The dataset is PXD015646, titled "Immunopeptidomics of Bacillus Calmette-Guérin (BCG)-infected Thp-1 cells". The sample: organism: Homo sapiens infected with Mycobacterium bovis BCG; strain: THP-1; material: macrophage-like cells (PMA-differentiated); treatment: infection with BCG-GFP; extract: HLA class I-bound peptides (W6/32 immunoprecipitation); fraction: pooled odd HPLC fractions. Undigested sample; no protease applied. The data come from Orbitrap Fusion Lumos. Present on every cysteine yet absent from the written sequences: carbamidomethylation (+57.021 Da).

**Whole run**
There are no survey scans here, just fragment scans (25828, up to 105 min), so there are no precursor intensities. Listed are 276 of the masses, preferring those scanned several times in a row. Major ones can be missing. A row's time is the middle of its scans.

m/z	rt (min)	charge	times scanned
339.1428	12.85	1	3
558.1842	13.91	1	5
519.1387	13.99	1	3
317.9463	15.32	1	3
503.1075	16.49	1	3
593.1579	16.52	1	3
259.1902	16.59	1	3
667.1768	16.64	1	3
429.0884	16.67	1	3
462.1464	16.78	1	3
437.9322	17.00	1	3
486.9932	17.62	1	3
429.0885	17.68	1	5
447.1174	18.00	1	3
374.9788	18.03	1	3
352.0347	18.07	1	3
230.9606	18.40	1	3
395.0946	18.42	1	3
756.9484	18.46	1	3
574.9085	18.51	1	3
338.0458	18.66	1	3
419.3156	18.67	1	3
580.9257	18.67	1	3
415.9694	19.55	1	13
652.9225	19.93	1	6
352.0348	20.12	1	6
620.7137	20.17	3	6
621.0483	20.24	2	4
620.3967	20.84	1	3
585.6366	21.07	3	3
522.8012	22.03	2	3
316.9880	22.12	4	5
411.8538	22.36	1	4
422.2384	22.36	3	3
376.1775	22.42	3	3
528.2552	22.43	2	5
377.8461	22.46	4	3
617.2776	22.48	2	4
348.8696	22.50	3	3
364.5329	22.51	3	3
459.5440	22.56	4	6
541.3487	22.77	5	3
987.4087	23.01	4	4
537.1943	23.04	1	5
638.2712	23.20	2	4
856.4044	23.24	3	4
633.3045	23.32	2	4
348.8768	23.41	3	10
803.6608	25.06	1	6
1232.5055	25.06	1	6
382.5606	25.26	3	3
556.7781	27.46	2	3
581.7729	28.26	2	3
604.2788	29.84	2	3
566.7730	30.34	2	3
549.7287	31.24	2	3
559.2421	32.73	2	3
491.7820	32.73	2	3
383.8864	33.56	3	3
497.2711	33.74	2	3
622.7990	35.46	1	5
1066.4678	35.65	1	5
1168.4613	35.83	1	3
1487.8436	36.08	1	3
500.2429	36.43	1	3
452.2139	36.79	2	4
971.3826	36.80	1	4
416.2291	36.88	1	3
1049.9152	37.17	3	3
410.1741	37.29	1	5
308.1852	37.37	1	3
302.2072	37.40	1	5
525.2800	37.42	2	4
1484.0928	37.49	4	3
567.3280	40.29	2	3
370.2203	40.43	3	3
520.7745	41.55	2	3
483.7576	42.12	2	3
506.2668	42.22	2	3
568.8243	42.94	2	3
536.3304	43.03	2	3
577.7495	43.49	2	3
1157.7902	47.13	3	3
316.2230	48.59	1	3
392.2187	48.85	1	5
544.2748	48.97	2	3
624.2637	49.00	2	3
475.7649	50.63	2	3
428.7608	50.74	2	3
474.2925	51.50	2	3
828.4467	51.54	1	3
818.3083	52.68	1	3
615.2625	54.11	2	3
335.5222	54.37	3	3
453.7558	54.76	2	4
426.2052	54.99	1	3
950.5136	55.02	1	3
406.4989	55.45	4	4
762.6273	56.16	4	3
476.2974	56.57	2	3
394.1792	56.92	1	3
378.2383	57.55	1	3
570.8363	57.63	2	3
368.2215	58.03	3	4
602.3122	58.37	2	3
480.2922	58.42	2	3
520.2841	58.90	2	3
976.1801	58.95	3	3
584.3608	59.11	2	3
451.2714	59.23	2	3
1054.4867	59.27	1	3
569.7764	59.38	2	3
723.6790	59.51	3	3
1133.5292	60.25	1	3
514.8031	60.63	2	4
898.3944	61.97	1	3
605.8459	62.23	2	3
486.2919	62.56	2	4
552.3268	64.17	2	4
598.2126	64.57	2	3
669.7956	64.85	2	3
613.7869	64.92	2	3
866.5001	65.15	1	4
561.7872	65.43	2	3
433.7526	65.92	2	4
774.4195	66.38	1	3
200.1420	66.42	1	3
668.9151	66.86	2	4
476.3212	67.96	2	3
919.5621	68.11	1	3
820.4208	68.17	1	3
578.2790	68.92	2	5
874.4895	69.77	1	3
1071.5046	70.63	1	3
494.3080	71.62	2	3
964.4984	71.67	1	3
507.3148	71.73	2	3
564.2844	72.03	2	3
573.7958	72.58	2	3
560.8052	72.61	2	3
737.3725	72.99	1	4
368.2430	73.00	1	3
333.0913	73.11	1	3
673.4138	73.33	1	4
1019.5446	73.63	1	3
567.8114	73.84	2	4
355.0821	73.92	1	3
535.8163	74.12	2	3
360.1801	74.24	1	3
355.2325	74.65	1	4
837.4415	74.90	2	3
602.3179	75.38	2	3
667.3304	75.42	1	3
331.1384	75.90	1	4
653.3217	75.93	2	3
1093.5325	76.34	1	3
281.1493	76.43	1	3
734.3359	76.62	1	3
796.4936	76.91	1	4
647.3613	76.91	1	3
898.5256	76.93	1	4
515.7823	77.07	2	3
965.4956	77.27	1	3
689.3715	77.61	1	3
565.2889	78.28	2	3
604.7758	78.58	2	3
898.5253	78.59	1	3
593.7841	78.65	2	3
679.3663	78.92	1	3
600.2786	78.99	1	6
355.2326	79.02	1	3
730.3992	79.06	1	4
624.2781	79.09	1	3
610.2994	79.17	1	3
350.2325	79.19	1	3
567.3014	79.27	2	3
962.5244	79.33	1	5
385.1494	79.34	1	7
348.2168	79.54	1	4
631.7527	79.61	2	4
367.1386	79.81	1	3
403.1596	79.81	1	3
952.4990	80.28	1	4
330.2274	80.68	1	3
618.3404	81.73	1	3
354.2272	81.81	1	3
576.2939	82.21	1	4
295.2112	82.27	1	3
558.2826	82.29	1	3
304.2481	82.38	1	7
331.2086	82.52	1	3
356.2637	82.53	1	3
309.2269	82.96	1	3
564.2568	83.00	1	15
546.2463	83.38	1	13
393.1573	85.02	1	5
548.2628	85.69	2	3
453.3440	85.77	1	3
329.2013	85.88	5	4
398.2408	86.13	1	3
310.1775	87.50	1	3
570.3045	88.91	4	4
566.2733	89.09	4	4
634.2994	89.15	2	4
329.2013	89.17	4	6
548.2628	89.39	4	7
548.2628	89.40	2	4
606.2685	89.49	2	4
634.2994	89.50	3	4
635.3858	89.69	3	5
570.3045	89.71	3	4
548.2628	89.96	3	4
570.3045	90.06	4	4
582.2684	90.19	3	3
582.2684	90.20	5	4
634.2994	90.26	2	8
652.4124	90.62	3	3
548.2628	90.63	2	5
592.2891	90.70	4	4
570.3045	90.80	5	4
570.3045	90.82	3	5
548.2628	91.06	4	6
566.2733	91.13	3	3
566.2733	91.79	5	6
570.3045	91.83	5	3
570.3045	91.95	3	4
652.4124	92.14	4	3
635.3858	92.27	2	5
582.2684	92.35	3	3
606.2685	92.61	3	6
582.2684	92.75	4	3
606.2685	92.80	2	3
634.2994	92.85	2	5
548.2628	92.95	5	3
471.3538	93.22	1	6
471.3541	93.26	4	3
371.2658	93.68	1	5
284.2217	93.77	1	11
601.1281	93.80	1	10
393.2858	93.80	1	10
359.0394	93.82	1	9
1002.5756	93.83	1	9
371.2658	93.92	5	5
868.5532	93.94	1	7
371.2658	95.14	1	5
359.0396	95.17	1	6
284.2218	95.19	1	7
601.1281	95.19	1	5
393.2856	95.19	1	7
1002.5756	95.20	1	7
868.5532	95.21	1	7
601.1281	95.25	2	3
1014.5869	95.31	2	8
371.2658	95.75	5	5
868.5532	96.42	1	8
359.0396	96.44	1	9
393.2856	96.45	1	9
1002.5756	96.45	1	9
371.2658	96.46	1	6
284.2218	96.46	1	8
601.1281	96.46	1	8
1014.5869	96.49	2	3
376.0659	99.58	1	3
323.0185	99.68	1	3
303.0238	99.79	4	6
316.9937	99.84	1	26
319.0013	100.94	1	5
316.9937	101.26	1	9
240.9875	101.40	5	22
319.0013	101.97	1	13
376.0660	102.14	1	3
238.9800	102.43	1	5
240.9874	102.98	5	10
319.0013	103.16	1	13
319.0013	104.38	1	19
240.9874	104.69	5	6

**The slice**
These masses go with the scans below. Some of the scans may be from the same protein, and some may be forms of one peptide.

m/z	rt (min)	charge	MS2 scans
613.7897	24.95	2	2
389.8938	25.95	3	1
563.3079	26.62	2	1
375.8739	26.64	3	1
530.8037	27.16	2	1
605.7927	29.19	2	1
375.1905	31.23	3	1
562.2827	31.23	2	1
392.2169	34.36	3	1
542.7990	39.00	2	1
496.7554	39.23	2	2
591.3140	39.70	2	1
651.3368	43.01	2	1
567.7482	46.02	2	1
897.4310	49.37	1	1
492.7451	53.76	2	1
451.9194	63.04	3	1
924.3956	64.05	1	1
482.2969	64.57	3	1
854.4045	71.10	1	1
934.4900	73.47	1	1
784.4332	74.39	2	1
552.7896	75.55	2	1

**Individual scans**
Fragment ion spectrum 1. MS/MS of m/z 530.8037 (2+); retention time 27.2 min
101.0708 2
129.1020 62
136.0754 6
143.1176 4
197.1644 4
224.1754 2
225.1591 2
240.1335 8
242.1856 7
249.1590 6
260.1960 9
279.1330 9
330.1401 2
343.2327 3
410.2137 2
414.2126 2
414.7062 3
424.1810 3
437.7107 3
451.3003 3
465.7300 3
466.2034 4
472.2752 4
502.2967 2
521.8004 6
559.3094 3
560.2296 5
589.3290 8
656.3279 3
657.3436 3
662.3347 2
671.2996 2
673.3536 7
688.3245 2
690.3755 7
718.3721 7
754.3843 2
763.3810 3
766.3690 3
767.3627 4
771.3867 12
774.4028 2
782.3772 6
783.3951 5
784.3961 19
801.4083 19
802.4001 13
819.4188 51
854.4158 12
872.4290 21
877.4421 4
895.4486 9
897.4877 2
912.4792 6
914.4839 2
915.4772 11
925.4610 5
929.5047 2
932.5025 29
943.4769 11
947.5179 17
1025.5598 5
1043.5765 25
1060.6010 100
First choice: KLTESNQKL (prob. 0.99)
Protein: Serine/threonine-protein kinase N1 (PKN1, Q16512, Homo sapiens)
Annotation:
260.20	y2
502.30	y4
589.33	y5
718.37	y6
819.42	y7
410.21	y7²⁺
932.50	y8
242.19	b2
343.23	b3
472.28	b4
559.31	b5
673.35	b6
801.41	b7
929.50	b8
802.40	y7-NH3
914.48	y8-H2O
915.48	y8-NH3
224.18	b2-H2O
225.16	b2-NH3
656.33	b6-NH3
783.40	b7-H2O
912.48	b8-NH3
521.80	prec-H2O²⁺
1060.60	prec
330.14	int(SNQ)
101.07	Q immonium

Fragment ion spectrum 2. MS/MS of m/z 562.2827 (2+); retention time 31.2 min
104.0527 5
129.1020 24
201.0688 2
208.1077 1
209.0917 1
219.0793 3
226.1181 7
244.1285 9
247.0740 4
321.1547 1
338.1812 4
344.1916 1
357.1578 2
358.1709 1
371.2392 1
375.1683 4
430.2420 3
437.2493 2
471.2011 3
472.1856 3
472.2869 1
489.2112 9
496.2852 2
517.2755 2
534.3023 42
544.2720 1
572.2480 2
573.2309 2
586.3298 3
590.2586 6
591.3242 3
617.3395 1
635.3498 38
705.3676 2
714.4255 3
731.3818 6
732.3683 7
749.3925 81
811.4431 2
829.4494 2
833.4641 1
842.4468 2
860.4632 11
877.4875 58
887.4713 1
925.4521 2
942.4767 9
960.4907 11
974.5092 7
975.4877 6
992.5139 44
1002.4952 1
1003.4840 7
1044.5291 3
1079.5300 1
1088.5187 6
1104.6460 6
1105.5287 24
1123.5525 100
First choice: MDKNTPVRY (prob. 0.99)
Protein: Eukaryotic translation initiation factor 3 subunit M (EIF3M, Q7L2H7, Homo sapiens)
Annotation:
338.18	y2
437.25	y3
534.30	y4
635.35	y5
749.39	y6
877.49	y7
992.51	y8
247.07	b2
375.17	b3
489.21	b4
590.26	b5
942.48	b8
321.15	y2-NH3
517.28	y4-NH3
617.34	y5-H2O
731.38	y6-H2O
732.37	y6-NH3
860.46	y7-NH3
430.24	y7-H2O²⁺
974.51	y8-H2O
975.49	y8-NH3
357.16	b3-H2O
471.20	b4-H2O
472.19	b4-NH3
572.25	b5-H2O
573.23	b5-NH3
925.45	b8-NH3
219.08	a2
1123.55	prec
244.13	int(DK)
344.19	int(KNT)
358.17	int(DKN)
104.05	M immonium

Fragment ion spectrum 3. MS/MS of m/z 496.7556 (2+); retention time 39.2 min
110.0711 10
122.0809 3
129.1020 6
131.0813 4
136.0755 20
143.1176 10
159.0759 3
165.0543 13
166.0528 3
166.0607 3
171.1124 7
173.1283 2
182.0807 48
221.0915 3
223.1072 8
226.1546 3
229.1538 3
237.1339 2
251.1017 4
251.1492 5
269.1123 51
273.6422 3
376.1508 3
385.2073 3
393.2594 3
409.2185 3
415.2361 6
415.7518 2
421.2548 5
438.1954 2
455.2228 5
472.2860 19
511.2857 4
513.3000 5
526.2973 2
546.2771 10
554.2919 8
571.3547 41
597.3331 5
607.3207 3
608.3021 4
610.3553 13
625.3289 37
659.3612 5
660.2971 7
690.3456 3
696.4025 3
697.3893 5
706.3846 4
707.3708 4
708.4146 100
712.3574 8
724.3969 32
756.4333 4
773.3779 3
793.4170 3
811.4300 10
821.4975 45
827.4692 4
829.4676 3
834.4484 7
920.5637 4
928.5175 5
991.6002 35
First choice: NPKDVAVSY (prob. 0.99)
Protein: Sulfotransferase 1A3 (SULT1A3, P0DMM9, Homo sapiens)
Annotation:
182.08	y1
269.11	y2
455.22	b4
554.29	b5
625.33	b6
724.40	b7
811.43	b8
251.10	y2-H2O
438.20	b4-NH3
607.32	b6-H2O
608.30	b6-NH3
706.38	b7-H2O
707.37	b7-NH3
793.42	b8-H2O
526.30	a5
597.33	a6
696.40	a7
385.21	int(DVAV)
511.29	int(PKDVA)
610.36	int(PKDVAV)
136.08	Y immonium
Apparently also in the isolation window: YGLIHARY (2+, m/z 496.77): b2 221.09, y3 409.22, y4 546.28, y5 659.36, y7 829.47

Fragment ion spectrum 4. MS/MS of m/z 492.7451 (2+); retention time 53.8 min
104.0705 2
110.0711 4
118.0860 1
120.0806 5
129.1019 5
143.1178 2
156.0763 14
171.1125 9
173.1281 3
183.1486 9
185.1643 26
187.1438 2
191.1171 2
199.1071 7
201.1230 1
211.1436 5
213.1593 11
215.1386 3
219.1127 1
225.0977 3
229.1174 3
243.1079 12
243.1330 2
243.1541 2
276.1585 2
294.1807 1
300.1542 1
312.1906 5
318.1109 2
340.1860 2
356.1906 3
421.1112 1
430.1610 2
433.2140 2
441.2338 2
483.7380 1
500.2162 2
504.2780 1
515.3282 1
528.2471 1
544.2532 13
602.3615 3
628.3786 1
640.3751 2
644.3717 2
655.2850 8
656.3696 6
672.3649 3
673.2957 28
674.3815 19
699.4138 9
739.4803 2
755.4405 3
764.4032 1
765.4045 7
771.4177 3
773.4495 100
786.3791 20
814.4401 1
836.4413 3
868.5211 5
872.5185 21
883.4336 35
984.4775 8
First choice: TPIEGMLSH (prob. 0.99)
Protein: Proliferation-associated protein 2G4 (PA2G4, Q9UQ80, Homo sapiens)
Annotation:
156.08	y1
243.11	y2
356.19	y3
544.25	y5
673.30	y6
786.38	y7
883.43	y8
199.11	b2
312.19	b3
441.23	b4
225.10	y2-H2O
655.29	y6-H2O
433.21	y8-H2O²⁺
294.18	b3-H2O
171.11	a2
483.74	prec-H2O²⁺
984.48	prec
300.15	int(IEG)
318.11	int(EGM)
340.19	int(PIE)
528.25	int(PIEGM)
110.07	H immonium
Apparently also in the isolation window: IVVGRITEV (2+, m/z 493.31): y1 118.09, b2 213.16, y6 674.38, b7 739.48, y7 773.45, b8 868.52, y8 872.52

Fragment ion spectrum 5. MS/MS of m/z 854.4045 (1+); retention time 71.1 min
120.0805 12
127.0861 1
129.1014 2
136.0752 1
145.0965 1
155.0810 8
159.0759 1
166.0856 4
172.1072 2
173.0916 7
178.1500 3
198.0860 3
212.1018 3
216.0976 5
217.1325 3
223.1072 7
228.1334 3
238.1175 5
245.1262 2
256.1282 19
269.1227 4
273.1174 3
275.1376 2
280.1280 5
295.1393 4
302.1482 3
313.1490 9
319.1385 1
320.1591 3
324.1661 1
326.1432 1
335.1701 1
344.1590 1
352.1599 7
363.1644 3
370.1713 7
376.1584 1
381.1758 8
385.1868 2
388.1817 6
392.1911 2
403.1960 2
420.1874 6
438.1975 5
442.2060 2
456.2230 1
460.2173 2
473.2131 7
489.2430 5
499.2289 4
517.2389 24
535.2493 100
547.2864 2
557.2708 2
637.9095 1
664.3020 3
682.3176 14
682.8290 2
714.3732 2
First choice: TAFPGTGGF (prob. 0.99)
Protein: RNA-binding protein 14 (RBM14, Q96PK6, Homo sapiens)
Annotation:
166.09	y1
223.11	y2
280.13	y3
381.18	y4
438.20	y5
535.25	y6
682.32	y7
173.09	b2
320.16	b3
363.16	y4-H2O
420.19	y5-H2O
517.24	y6-H2O
664.30	y7-H2O
456.22	b5-H2O
557.27	b6-H2O
145.10	a2
127.09	int(PG-CO)
155.08	int(PG)
159.08	int(GT)
198.09	int(GTG-H2O)
216.10	int(GTG)
217.13	int(FP-CO)
238.12	int(PGT-H2O)
245.13	int(FP)
256.13	int(PGT)
273.12	int(GTGG)
302.15	int(FPG)
313.15	int(PGTG)
370.17	int(PGTGG)
403.20	int(FPGT)
120.08	F immonium

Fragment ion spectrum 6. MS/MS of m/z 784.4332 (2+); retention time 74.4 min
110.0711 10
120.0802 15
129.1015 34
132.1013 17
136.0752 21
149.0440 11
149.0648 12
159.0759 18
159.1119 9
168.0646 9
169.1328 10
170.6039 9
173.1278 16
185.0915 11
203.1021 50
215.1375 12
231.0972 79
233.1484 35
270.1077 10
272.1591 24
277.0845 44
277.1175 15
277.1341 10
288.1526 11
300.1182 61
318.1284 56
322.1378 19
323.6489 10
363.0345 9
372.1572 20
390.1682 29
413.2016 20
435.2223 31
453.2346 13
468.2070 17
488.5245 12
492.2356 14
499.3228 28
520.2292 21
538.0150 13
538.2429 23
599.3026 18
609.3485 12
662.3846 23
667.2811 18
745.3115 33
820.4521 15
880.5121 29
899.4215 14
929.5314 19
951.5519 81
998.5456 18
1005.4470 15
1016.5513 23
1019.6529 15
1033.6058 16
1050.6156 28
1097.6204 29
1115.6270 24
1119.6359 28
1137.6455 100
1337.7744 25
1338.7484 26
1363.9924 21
First choice: TESISVAKISVYGTL (prob. 0.99)
Protein: Sialidase-1 (NEU1, Q99519, Homo sapiens)
Annotation:
132.10	y1
233.15	y2
453.23	y4
880.51	y8
951.55	y9
1050.62	y10
1137.65	y11
1337.77	y13
231.10	b2
318.13	b3
929.53	b9
1016.55	b10
1115.63	b11
215.14	y2-H2O
272.16	y3-H2O
435.22	y4-H2O
1119.64	y11-H2O
300.12	b3-H2O
413.20	b4-H2O
599.30	b6-H2O
998.55	b10-H2O
1097.62	b11-H2O
203.10	a2
159.08	int(GT)
288.15	int(SIS)
322.14	int(YGT)
136.08	Y immonium

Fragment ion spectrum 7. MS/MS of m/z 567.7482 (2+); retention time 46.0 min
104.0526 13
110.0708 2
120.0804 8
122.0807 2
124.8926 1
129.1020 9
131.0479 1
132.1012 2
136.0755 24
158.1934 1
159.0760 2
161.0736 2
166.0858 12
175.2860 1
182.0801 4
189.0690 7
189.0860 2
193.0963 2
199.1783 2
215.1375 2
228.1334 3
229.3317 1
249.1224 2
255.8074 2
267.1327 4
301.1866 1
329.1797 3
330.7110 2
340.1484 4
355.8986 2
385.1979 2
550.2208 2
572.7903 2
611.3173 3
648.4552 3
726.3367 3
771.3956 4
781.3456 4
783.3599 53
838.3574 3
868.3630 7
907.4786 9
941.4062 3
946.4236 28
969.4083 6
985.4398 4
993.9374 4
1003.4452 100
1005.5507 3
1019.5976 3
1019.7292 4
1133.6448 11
First choice: MGYGDRTSTF (prob. 0.99)
Protein: Serine/threonine-protein kinase N1 (PKN1, Q16512, Homo sapiens) (or a close relative)
Annotation:
166.09	y1
267.13	y2
611.32	y5
726.34	y6
783.36	y7
946.42	y8
1003.45	y9
189.07	b2
868.36	b8
969.41	b9
249.12	y2-H2O
985.44	y9-H2O
161.07	a2
941.41	a9
189.09	int(TS)
104.05	M immonium
120.08	F immonium
136.08	Y immonium

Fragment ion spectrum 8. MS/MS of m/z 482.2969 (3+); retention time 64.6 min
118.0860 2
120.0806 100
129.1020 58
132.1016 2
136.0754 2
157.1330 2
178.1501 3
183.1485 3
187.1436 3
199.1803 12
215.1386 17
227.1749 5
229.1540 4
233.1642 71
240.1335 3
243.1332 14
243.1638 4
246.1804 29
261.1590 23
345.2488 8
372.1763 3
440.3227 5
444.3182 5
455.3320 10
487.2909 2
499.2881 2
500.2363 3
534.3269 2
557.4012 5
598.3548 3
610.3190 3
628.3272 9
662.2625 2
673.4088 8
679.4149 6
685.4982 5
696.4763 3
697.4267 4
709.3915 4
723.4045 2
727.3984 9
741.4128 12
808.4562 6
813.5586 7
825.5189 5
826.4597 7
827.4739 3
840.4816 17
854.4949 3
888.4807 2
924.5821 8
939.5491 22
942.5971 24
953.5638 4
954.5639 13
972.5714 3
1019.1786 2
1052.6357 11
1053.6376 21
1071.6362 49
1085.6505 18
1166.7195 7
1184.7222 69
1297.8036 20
First choice: FLIEEQKIVVKV (prob. 0.99)
Protein: Large ribosomal subunit protein eL34 (RPL34, P49207, Homo sapiens)
Annotation:
118.09	y1
246.18	y2
345.25	y3
444.32	y4
557.40	y5
685.50	y6
813.56	y7
942.60	y8
1071.64	y9
1184.72	y10
1297.80	y11
261.16	b2
888.48	b7
229.15	y2-NH3
924.58	y8-H2O
1053.64	y9-H2O
1166.72	y10-H2O
233.16	a2
199.18	int(LI-CO)
215.14	int(IE-CO)
227.17	int(LI)
243.13	int(IE)
372.18	int(IEE)
440.32	int(KIVV)
499.29	int(EQKI)
500.24	int(IEEQ)
120.08	F immonium

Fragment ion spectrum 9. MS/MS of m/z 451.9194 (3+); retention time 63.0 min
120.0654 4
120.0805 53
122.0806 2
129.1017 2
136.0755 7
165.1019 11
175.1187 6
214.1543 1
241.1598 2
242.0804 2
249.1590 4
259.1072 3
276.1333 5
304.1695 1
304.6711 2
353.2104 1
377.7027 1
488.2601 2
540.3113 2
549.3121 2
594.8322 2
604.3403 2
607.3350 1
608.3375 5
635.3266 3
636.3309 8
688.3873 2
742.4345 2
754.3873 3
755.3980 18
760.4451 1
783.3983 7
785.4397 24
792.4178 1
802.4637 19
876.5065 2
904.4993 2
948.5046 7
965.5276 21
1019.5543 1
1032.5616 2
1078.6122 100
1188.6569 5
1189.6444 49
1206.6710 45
First choice: FQLYPRNFLR (prob. 0.99)
Protein: Large ribosomal subunit protein mL41 (MRPL41, Q8IXM3, Homo sapiens)
Annotation:
175.12	y1
549.31	y4
353.21	y5²⁺
802.46	y6
965.53	y7
1078.61	y8
1206.67	y9
276.13	b2
688.39	y5-NH3
785.44	y6-NH3
948.50	y7-NH3
1189.64	y9-NH3
259.11	b2-NH3
120.08	F immonium
136.08	Y immonium

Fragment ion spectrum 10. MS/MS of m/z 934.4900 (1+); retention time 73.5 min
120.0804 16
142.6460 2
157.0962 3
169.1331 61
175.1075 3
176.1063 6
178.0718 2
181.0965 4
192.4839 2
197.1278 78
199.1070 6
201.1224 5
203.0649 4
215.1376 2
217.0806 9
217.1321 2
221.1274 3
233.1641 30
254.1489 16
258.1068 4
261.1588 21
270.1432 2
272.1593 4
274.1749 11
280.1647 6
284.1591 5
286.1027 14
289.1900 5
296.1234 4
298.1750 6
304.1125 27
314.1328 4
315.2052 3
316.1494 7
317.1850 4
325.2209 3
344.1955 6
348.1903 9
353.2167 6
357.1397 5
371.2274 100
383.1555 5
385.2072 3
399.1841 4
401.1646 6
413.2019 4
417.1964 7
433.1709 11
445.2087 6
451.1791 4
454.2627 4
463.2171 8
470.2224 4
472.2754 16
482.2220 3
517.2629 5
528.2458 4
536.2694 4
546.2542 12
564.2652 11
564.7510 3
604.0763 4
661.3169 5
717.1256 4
First choice: FLSDTPVGV (prob. 0.99)
Protein: IQ motif and SEC7 domain-containing protein 2 (IQSEC2, Q5JU85, Homo sapiens)
Annotation:
175.11	y2
274.17	y3
371.23	y4
472.28	y5
261.16	b2
348.19	b3
463.22	b4
564.27	b5
661.32	b6
157.10	y2-H2O
353.22	y4-H2O
454.26	y5-H2O
445.21	b4-H2O
546.25	b5-H2O
233.16	a2
536.27	a5
254.15	int(PVG)
280.16	int(TPV-H2O)
286.10	int(SDT-H2O)
296.12	int(DTP-H2O)
298.18	int(TPV)
304.11	int(SDT)
314.13	int(DTP)
316.15	int(LSD)
401.16	int(SDTP)
413.20	int(DTPV)
417.20	int(LSDT)
120.08	F immonium

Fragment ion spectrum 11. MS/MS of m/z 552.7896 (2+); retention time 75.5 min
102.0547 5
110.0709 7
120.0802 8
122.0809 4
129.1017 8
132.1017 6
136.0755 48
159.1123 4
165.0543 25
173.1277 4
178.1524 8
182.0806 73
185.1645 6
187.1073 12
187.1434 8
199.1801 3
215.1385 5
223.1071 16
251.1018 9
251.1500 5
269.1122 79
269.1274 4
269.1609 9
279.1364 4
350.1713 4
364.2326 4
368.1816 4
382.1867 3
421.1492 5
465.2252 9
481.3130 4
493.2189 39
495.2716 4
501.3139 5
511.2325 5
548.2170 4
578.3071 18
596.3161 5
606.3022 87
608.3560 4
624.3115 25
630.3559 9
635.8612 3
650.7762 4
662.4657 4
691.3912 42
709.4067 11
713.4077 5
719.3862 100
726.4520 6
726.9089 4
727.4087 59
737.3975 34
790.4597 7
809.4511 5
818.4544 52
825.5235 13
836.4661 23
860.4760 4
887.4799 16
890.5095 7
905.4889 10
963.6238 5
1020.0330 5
First choice: EPFHLIVSY (prob. 0.99)
Protein: Fc receptor-like A (FCRLA, Q7L513, Homo sapiens)
Annotation:
182.08	y1
269.11	y2
368.18	y3
511.23	b4
624.31	b5
737.40	b6
836.47	b7
251.10	y2-H2O
350.17	y3-H2O
713.41	y6-H2O
860.48	y7-H2O
493.22	b4-H2O
606.30	b5-H2O
719.39	b6-H2O
818.45	b7-H2O
905.49	b8-H2O
102.05	a1
596.32	a5
709.41	a6
159.11	int(VS-CO)
187.11	int(VS)
251.15	int(HL)
364.23	int(HLI)
382.19	int(PFH)
495.27	int(PFHL)
608.36	int(PFHLI)
110.07	H immonium
120.08	F immonium
136.08	Y immonium

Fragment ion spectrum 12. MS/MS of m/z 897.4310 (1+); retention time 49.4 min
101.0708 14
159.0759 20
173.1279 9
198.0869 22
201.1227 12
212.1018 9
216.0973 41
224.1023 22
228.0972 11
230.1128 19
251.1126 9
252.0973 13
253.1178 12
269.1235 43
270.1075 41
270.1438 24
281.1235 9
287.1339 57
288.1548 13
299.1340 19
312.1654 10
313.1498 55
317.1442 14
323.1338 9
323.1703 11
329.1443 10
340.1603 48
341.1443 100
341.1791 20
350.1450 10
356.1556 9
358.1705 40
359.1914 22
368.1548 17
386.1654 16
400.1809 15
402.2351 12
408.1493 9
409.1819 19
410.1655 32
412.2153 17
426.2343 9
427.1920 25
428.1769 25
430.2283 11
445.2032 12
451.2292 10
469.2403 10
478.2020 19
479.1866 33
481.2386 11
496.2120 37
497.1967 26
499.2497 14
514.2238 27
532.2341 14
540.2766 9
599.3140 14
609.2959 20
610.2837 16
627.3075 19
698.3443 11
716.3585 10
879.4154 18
First choice: QSAASSLAY (prob. 0.99)
Protein: RNA-binding protein 14 (RBM14, Q96PK6, Homo sapiens)
Annotation:
253.12	y2
216.10	b2
287.13	b3
358.17	b4
445.20	b5
532.23	b6
716.36	b8
340.16	b4-H2O
341.14	b4-NH3
427.19	b5-H2O
428.18	b5-NH3
514.22	b6-H2O
627.31	b7-H2O
698.34	b8-H2O
101.07	a1
879.42	prec-H2O
212.10	int(SAA-H2O)
230.11	int(SAA)
270.14	int(SSL-H2O)
288.15	int(SSL)
317.14	int(SAAS)
359.19	int(ASSL)

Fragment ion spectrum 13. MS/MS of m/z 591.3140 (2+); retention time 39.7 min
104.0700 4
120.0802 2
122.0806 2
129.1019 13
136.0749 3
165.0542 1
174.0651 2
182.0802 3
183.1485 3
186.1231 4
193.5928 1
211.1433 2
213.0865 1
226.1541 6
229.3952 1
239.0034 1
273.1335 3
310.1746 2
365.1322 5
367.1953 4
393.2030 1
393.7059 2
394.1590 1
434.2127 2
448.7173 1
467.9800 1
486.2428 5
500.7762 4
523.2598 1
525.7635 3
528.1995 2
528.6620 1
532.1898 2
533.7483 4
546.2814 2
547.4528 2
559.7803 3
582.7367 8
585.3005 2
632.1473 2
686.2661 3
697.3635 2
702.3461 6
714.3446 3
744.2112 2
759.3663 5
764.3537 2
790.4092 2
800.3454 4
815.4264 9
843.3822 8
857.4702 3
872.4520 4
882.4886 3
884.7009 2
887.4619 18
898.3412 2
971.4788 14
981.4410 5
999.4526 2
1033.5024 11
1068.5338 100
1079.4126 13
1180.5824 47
First choice: IPKEEAFGKY (prob. 0.99)
Protein: Signal transducer and activator of transcription 3 (STAT3, P40763, Homo sapiens)
Annotation:
182.08	y1
310.17	y2
367.20	y3
585.30	y5
714.34	y6
843.38	y7
971.48	y8
486.24	y8²⁺
1068.53	y9
211.14	b2
815.43	b7
872.45	b8
500.78	b9²⁺
525.76	y9-H2O²⁺
183.15	a2
186.12	int(GK)
226.15	int(PK)
702.35	int(PKEEAF)
120.08	F immonium
136.07	Y immonium

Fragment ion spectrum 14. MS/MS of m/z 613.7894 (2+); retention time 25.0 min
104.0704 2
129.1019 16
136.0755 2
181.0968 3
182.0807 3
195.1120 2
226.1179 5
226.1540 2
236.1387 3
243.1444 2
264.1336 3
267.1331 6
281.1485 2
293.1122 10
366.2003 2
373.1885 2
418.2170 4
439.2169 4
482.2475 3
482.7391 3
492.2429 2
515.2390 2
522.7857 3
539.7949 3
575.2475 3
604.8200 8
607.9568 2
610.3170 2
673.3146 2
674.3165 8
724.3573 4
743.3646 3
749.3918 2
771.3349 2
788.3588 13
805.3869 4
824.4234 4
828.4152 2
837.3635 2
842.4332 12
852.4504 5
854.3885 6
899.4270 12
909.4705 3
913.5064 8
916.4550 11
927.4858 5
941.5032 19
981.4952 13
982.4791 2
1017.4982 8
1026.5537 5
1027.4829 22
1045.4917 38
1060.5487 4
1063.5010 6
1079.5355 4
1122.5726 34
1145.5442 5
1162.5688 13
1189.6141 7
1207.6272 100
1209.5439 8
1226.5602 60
First choice: M[+15.9949]PKSDVNKEY (prob. 0.99)
Protein: Pre-mRNA-splicing factor RBM22 (RBM22, Q9NW64, Homo sapiens)
Annotation:
182.08	y1
439.22	y3
854.39	y7
982.48	y8
1079.54	y9
373.19	b3
575.25	b5
674.32	b6
788.36	b7
916.46	b8
1045.49	b9
293.11	y2-H2O
837.36	y7-NH3
482.74	y8-H2O²⁺
181.10	b2-CH4SO
610.32	b6-CH4SO
724.36	b7-CH4SO
771.33	b7-NH3
852.45	b8-CH4SO
899.43	b8-NH3
981.50	b9-CH4SO
1027.48	b9-H2O
1017.50	a9
136.08	Y immonium

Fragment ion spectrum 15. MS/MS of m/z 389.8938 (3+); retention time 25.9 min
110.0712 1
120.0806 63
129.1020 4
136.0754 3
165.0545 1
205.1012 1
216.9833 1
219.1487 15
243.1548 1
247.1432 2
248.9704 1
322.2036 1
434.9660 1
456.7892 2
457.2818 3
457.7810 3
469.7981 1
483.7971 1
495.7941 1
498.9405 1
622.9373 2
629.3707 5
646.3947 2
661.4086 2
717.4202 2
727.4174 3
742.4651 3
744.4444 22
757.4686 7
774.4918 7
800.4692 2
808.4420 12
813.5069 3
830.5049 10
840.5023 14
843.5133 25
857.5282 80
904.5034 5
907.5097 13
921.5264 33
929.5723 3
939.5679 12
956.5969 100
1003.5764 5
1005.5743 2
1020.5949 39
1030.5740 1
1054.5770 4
First choice: FVM[+15.9949]KTRRTL (prob. 0.99)
Protein: Guanine nucleotide-binding protein subunit beta-5 (GNB5, O14775, Homo sapiens)
Annotation:
646.39	y5
774.49	y6
921.53	y7
1020.59	y8
247.14	b2
629.37	y5-NH3
757.47	y6-NH3
857.53	y7-CH4SO
904.50	y7-NH3
956.60	y8-CH4SO
1003.58	y8-NH3
219.15	a2
120.08	F immonium

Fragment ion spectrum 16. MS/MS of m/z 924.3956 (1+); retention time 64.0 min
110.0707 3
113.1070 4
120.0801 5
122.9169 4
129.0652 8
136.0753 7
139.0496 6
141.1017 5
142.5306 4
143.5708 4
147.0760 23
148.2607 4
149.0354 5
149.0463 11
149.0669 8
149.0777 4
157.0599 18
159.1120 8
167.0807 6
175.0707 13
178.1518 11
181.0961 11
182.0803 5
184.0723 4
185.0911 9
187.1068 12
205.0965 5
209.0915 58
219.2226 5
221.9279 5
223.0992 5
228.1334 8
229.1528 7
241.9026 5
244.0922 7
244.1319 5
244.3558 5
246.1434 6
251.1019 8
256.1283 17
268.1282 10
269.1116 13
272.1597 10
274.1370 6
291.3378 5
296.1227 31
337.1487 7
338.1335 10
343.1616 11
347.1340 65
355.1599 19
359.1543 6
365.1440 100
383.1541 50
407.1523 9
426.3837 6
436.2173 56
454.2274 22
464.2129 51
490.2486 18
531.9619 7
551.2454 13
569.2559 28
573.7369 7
First choice: [-17.0265]-QPSSVSSSY (prob. 0.99)
Protein: E3 ubiquitin-protein ligase UBR1 (UBR1, Q8IWV7, Homo sapiens)
Annotation:
182.08	y1
269.11	y2
209.09	b2
296.12	b3
383.15	b4
569.26	b6
251.10	y2-H2O
338.13	y3-H2O
365.14	b4-H2O
464.21	b5-H2O
551.25	b6-H2O
181.10	a2
268.13	a3
355.16	a4
147.08	int(SS-CO)
157.06	int(SS-H2O)
159.11	int(SV-CO)
167.08	int(PS-H2O)
175.07	int(SS)
185.09	int(PS)
187.11	int(SV)
256.13	int(SSV-H2O)
274.14	int(SSV)
136.08	Y immonium

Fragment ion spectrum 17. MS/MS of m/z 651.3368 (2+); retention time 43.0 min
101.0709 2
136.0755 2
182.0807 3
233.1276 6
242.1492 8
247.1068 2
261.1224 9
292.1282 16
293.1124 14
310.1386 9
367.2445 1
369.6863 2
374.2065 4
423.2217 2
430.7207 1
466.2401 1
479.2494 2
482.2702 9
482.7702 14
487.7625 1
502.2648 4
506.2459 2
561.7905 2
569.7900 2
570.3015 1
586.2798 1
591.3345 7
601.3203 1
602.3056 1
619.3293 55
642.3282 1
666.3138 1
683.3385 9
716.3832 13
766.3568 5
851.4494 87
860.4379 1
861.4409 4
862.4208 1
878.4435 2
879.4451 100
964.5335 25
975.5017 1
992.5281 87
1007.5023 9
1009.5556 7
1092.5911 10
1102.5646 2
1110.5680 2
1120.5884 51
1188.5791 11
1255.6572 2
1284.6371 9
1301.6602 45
First choice: IPRDHPYIQY (prob. 0.99)
Protein: Symplekin (SYMPK, Q92797, Homo sapiens)
Annotation:
182.08	y1
310.14	y2
423.22	y3
586.28	y4
683.34	y5
1188.58	y9
367.24	b3
482.27	b4
619.33	b5
716.38	b6
879.45	b7
992.53	b8
1120.59	b9
292.13	y2-H2O
293.11	y2-NH3
666.31	y5-NH3
601.32	b5-H2O
602.31	b5-NH3
861.44	b7-H2O
862.42	b7-NH3
975.50	b8-NH3
487.76	b8-H2O²⁺
591.33	a5
851.45	a7
964.53	a8
1092.59	a9
642.33	prec-H2O²⁺
1301.66	prec
233.13	int(PY-CO)
242.15	int(IQ)
261.12	int(PY)
374.21	int(PYI)
502.26	int(PYIQ)
506.25	int(PRDH)
766.36	int(PRDHPY)
101.07	Q immonium
136.08	Y immonium

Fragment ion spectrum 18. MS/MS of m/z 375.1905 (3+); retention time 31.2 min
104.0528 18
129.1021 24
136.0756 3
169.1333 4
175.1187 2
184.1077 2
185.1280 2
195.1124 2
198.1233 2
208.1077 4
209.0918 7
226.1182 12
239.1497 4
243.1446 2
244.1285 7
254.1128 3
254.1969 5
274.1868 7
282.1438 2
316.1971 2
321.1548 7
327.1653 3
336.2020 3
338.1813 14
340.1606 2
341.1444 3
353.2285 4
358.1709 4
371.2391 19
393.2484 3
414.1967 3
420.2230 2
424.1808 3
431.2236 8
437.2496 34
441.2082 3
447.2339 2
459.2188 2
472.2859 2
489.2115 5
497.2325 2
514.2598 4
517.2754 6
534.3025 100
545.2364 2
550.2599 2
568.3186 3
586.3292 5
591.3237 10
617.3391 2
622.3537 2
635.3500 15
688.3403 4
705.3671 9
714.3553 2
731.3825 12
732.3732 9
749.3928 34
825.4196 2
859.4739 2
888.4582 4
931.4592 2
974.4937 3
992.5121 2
The same neutral mass as scan 2, in a different charge state and at about the same time. Recurring here: scan 2's b4, y2, y3, y4, y5, y6 and y8.
First choice: MDKNTPVRY (prob. 0.99)
Protein: Eukaryotic translation initiation factor 3 subunit M (EIF3M, Q7L2H7, Homo sapiens)
Annotation:
338.18	y2
437.25	y3
534.30	y4
635.35	y5
749.39	y6
992.51	y8
489.21	b4
321.15	y2-NH3
420.22	y3-NH3
517.28	y4-NH3
617.34	y5-H2O
731.38	y6-H2O
732.37	y6-NH3
859.47	y7-H2O
243.14	int(KN)
244.13	int(DK)
353.23	int(PVR)
358.17	int(DKN)
459.22	int(DKNT)
104.05	M immonium
136.08	Y immonium

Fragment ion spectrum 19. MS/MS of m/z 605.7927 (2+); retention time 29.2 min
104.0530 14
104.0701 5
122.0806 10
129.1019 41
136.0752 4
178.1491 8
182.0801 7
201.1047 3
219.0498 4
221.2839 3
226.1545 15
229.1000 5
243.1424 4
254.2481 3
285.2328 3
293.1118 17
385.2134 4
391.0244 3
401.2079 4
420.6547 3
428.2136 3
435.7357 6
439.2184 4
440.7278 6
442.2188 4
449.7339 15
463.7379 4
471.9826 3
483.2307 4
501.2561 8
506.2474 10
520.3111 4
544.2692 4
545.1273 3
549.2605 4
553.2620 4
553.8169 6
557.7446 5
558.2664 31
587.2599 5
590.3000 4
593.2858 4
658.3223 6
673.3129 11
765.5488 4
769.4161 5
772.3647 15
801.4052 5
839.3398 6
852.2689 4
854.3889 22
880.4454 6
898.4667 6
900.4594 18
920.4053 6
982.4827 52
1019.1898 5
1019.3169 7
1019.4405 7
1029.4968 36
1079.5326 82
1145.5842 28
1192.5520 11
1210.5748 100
Compared with scan 14, this peptide measures about 15.99 Da lighter. The peaks in common include that scan's y1, y3, y7, y8 and y9. Moved by the same mass: that scan's b6 to 658.32, b7 to 772.36, b8 to 900.46, b9 to 1029.50.
First choice: MPKSDVNKEY (prob. 0.99)
Protein: Pre-mRNA-splicing factor RBM22 (RBM22, Q9NW64, Homo sapiens)
Annotation:
182.08	y1
439.22	y3
553.26	y4
854.39	y7
982.48	y8
1079.53	y9
229.10	b2
658.32	b6
772.36	b7
900.46	b8
1029.50	b9
293.11	y2-H2O
483.23	y8-NH3²⁺
442.22	b8-NH3²⁺
506.25	b9-H2O²⁺
201.10	a2
1210.57	prec
226.15	int(PK)
243.14	int(NK)
428.21	int(PKSD)
104.05	M immonium
136.08	Y immonium

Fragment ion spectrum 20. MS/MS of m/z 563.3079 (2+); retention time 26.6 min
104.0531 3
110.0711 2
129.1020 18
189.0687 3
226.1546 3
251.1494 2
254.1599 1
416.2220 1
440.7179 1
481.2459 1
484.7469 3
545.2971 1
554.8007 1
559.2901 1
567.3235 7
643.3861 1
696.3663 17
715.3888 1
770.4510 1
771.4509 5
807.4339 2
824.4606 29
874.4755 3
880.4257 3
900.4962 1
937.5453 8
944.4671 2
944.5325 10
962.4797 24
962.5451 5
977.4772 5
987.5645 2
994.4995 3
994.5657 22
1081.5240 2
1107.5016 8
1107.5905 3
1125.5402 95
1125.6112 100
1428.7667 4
First choice: MGIKETRKY (prob. 0.99)
Protein: Large ribosomal subunit protein uL24m (MRPL24, Q96A35, Homo sapiens)
Annotation:
567.32	y4
696.37	y5
824.46	y6
937.55	y7
994.57	y8
189.07	b2
559.29	b5
944.53	b8
807.43	y6-NH3
1125.61	prec
104.05	M immonium

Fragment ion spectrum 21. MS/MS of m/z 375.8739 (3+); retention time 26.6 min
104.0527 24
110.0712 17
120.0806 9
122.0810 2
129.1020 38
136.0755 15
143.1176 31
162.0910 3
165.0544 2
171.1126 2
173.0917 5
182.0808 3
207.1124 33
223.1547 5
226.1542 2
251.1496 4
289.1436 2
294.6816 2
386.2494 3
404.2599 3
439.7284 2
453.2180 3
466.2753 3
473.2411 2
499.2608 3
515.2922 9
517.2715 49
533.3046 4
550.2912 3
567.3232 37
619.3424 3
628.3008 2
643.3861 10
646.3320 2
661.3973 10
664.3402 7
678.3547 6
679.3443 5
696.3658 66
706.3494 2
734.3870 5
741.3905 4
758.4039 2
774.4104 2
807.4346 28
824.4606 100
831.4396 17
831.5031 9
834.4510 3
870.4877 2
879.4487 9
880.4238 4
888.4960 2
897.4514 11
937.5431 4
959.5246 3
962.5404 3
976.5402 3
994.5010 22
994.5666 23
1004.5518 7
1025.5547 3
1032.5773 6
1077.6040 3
The same neutral mass as scan 20, at another charge and at about the same time. Recurring here: that scan's y4, y5, y6, y7 and y8.
First choice: MGIKETRKY (prob. 0.99)
Protein: Large ribosomal subunit protein uL24m (MRPL24, Q96A35, Homo sapiens)
Annotation:
182.08	y1
466.28	y3
567.32	y4
696.37	y5
824.46	y6
937.54	y7
994.57	y8
550.29	y4-NH3
678.35	y5-H2O
679.34	y5-NH3
807.43	y6-NH3
207.11	b4-NH3²⁺
143.12	int(GI-CO)
171.11	int(GI)
386.25	int(TRK)
515.29	int(KETR)
104.05	M immonium
136.08	Y immonium

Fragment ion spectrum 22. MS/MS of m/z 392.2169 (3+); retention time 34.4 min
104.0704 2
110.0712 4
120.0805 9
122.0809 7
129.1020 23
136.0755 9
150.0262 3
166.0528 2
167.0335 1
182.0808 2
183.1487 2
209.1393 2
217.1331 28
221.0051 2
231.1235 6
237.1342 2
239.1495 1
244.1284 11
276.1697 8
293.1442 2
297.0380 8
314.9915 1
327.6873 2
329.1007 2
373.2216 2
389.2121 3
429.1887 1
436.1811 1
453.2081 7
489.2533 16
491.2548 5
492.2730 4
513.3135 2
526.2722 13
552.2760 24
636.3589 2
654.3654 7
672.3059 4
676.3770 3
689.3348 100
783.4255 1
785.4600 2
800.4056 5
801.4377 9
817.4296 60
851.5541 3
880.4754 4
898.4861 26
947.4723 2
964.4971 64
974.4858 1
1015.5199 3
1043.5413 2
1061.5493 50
First choice: LPFKHVRDY (prob. 0.99)
Protein: Protein unc-93 homolog B1 (UNC93B1, Q9H1C4, Homo sapiens)
Annotation:
182.08	y1
453.21	y3
552.28	y4
689.33	y5
817.43	y6
964.50	y7
1061.55	y8
436.18	y3-NH3
672.31	y5-NH3
800.41	y6-NH3
947.47	y7-NH3
1043.54	y8-H2O
183.15	a2
209.14	int(HV-CO)
237.13	int(HV)
276.17	int(FK)
373.22	int(PFK)
110.07	H immonium
120.08	F immonium
136.08	Y immonium

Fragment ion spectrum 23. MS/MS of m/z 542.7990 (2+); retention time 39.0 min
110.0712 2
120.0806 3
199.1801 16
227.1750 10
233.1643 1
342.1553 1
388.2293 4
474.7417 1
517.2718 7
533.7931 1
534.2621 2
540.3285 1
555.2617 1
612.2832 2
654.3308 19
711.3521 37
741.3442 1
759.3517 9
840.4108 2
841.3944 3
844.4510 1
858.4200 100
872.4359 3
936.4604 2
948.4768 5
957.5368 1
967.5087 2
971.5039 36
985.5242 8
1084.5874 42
First choice: ILFGHENRV (prob. 0.99)
Protein: Guanine nucleotide-binding protein subunit beta-5 (GNB5, O14775, Homo sapiens)
Annotation:
388.23	y3
517.27	y4
654.33	y5
711.35	y6
858.42	y7
971.50	y8
227.18	b2
967.51	b8
840.41	y7-H2O
841.39	y7-NH3
199.18	a2
533.79	prec-H2O²⁺
1084.59	prec
342.16	int(FGH)
110.07	H immonium
120.08	F immonium

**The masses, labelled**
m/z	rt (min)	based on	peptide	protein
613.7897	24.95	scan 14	M[+15.9949]PKSDVNKEY	RBM22
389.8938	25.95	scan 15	FVM[+15.9949]KTRRTL	GNB5
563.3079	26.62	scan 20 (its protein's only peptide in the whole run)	MGIKETRKY	MRPL24 (rests on one peptide)
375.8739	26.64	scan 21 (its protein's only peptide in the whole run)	MGIKETRKY	MRPL24 (rests on one peptide)
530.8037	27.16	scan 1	KLTESNQKL	PKN1
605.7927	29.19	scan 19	MPKSDVNKEY	RBM22
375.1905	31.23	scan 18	MDKNTPVRY	EIF3M
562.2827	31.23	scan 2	MDKNTPVRY	EIF3M
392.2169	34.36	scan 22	LPFKHVRDY	UNC93B1
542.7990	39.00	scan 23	ILFGHENRV	GNB5
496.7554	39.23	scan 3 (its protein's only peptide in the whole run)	NPKDVAVSY	SULT1A3 (rests on one peptide)
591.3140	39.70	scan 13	IPKEEAFGKY	STAT3
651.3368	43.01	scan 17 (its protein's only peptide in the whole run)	IPRDHPYIQY	SYMPK (rests on one peptide)
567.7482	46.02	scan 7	MGYGDRTSTF	PKN1 (or a close relative)
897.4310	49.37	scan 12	QSAASSLAY	RBM14
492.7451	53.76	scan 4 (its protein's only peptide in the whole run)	TPIEGMLSH	PA2G4 (rests on one peptide)
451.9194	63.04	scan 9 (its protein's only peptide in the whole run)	FQLYPRNFLR	MRPL41 (rests on one peptide)
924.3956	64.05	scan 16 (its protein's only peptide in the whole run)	[-17.0265]-QPSSVSSSY	UBR1 (rests on one peptide)
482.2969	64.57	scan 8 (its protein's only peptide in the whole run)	FLIEEQKIVVKV	RPL34 (rests on one peptide)
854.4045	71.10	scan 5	TAFPGTGGF	RBM14
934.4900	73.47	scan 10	FLSDTPVGV	IQSEC2
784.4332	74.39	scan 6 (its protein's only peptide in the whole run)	TESISVAKISVYGTL	NEU1 (rests on one peptide)
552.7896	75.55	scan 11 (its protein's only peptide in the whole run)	EPFHLIVSY	FCRLA (rests on one peptide)

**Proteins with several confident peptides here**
- Scans 1 and 7: 2 peptides of Serine/threonine-protein kinase N1 (PKN1, Q16512, Homo sapiens). These scans cover residues 256-264 and 766-775 of its 942 residues. 1 of the peptides could also come from a close relative.
- Scans 5 and 12: 2 peptides of RNA-binding protein 14 (RBM14, Q96PK6, Homo sapiens). These scans cover residues 173-181 and 387-395 of its 669 residues.
- Scans 15 and 23: 2 peptides of Guanine nucleotide-binding protein subunit beta-5 (GNB5, O14775, Homo sapiens). These scans cover residues 93-101 and 362-370 of its 395 residues.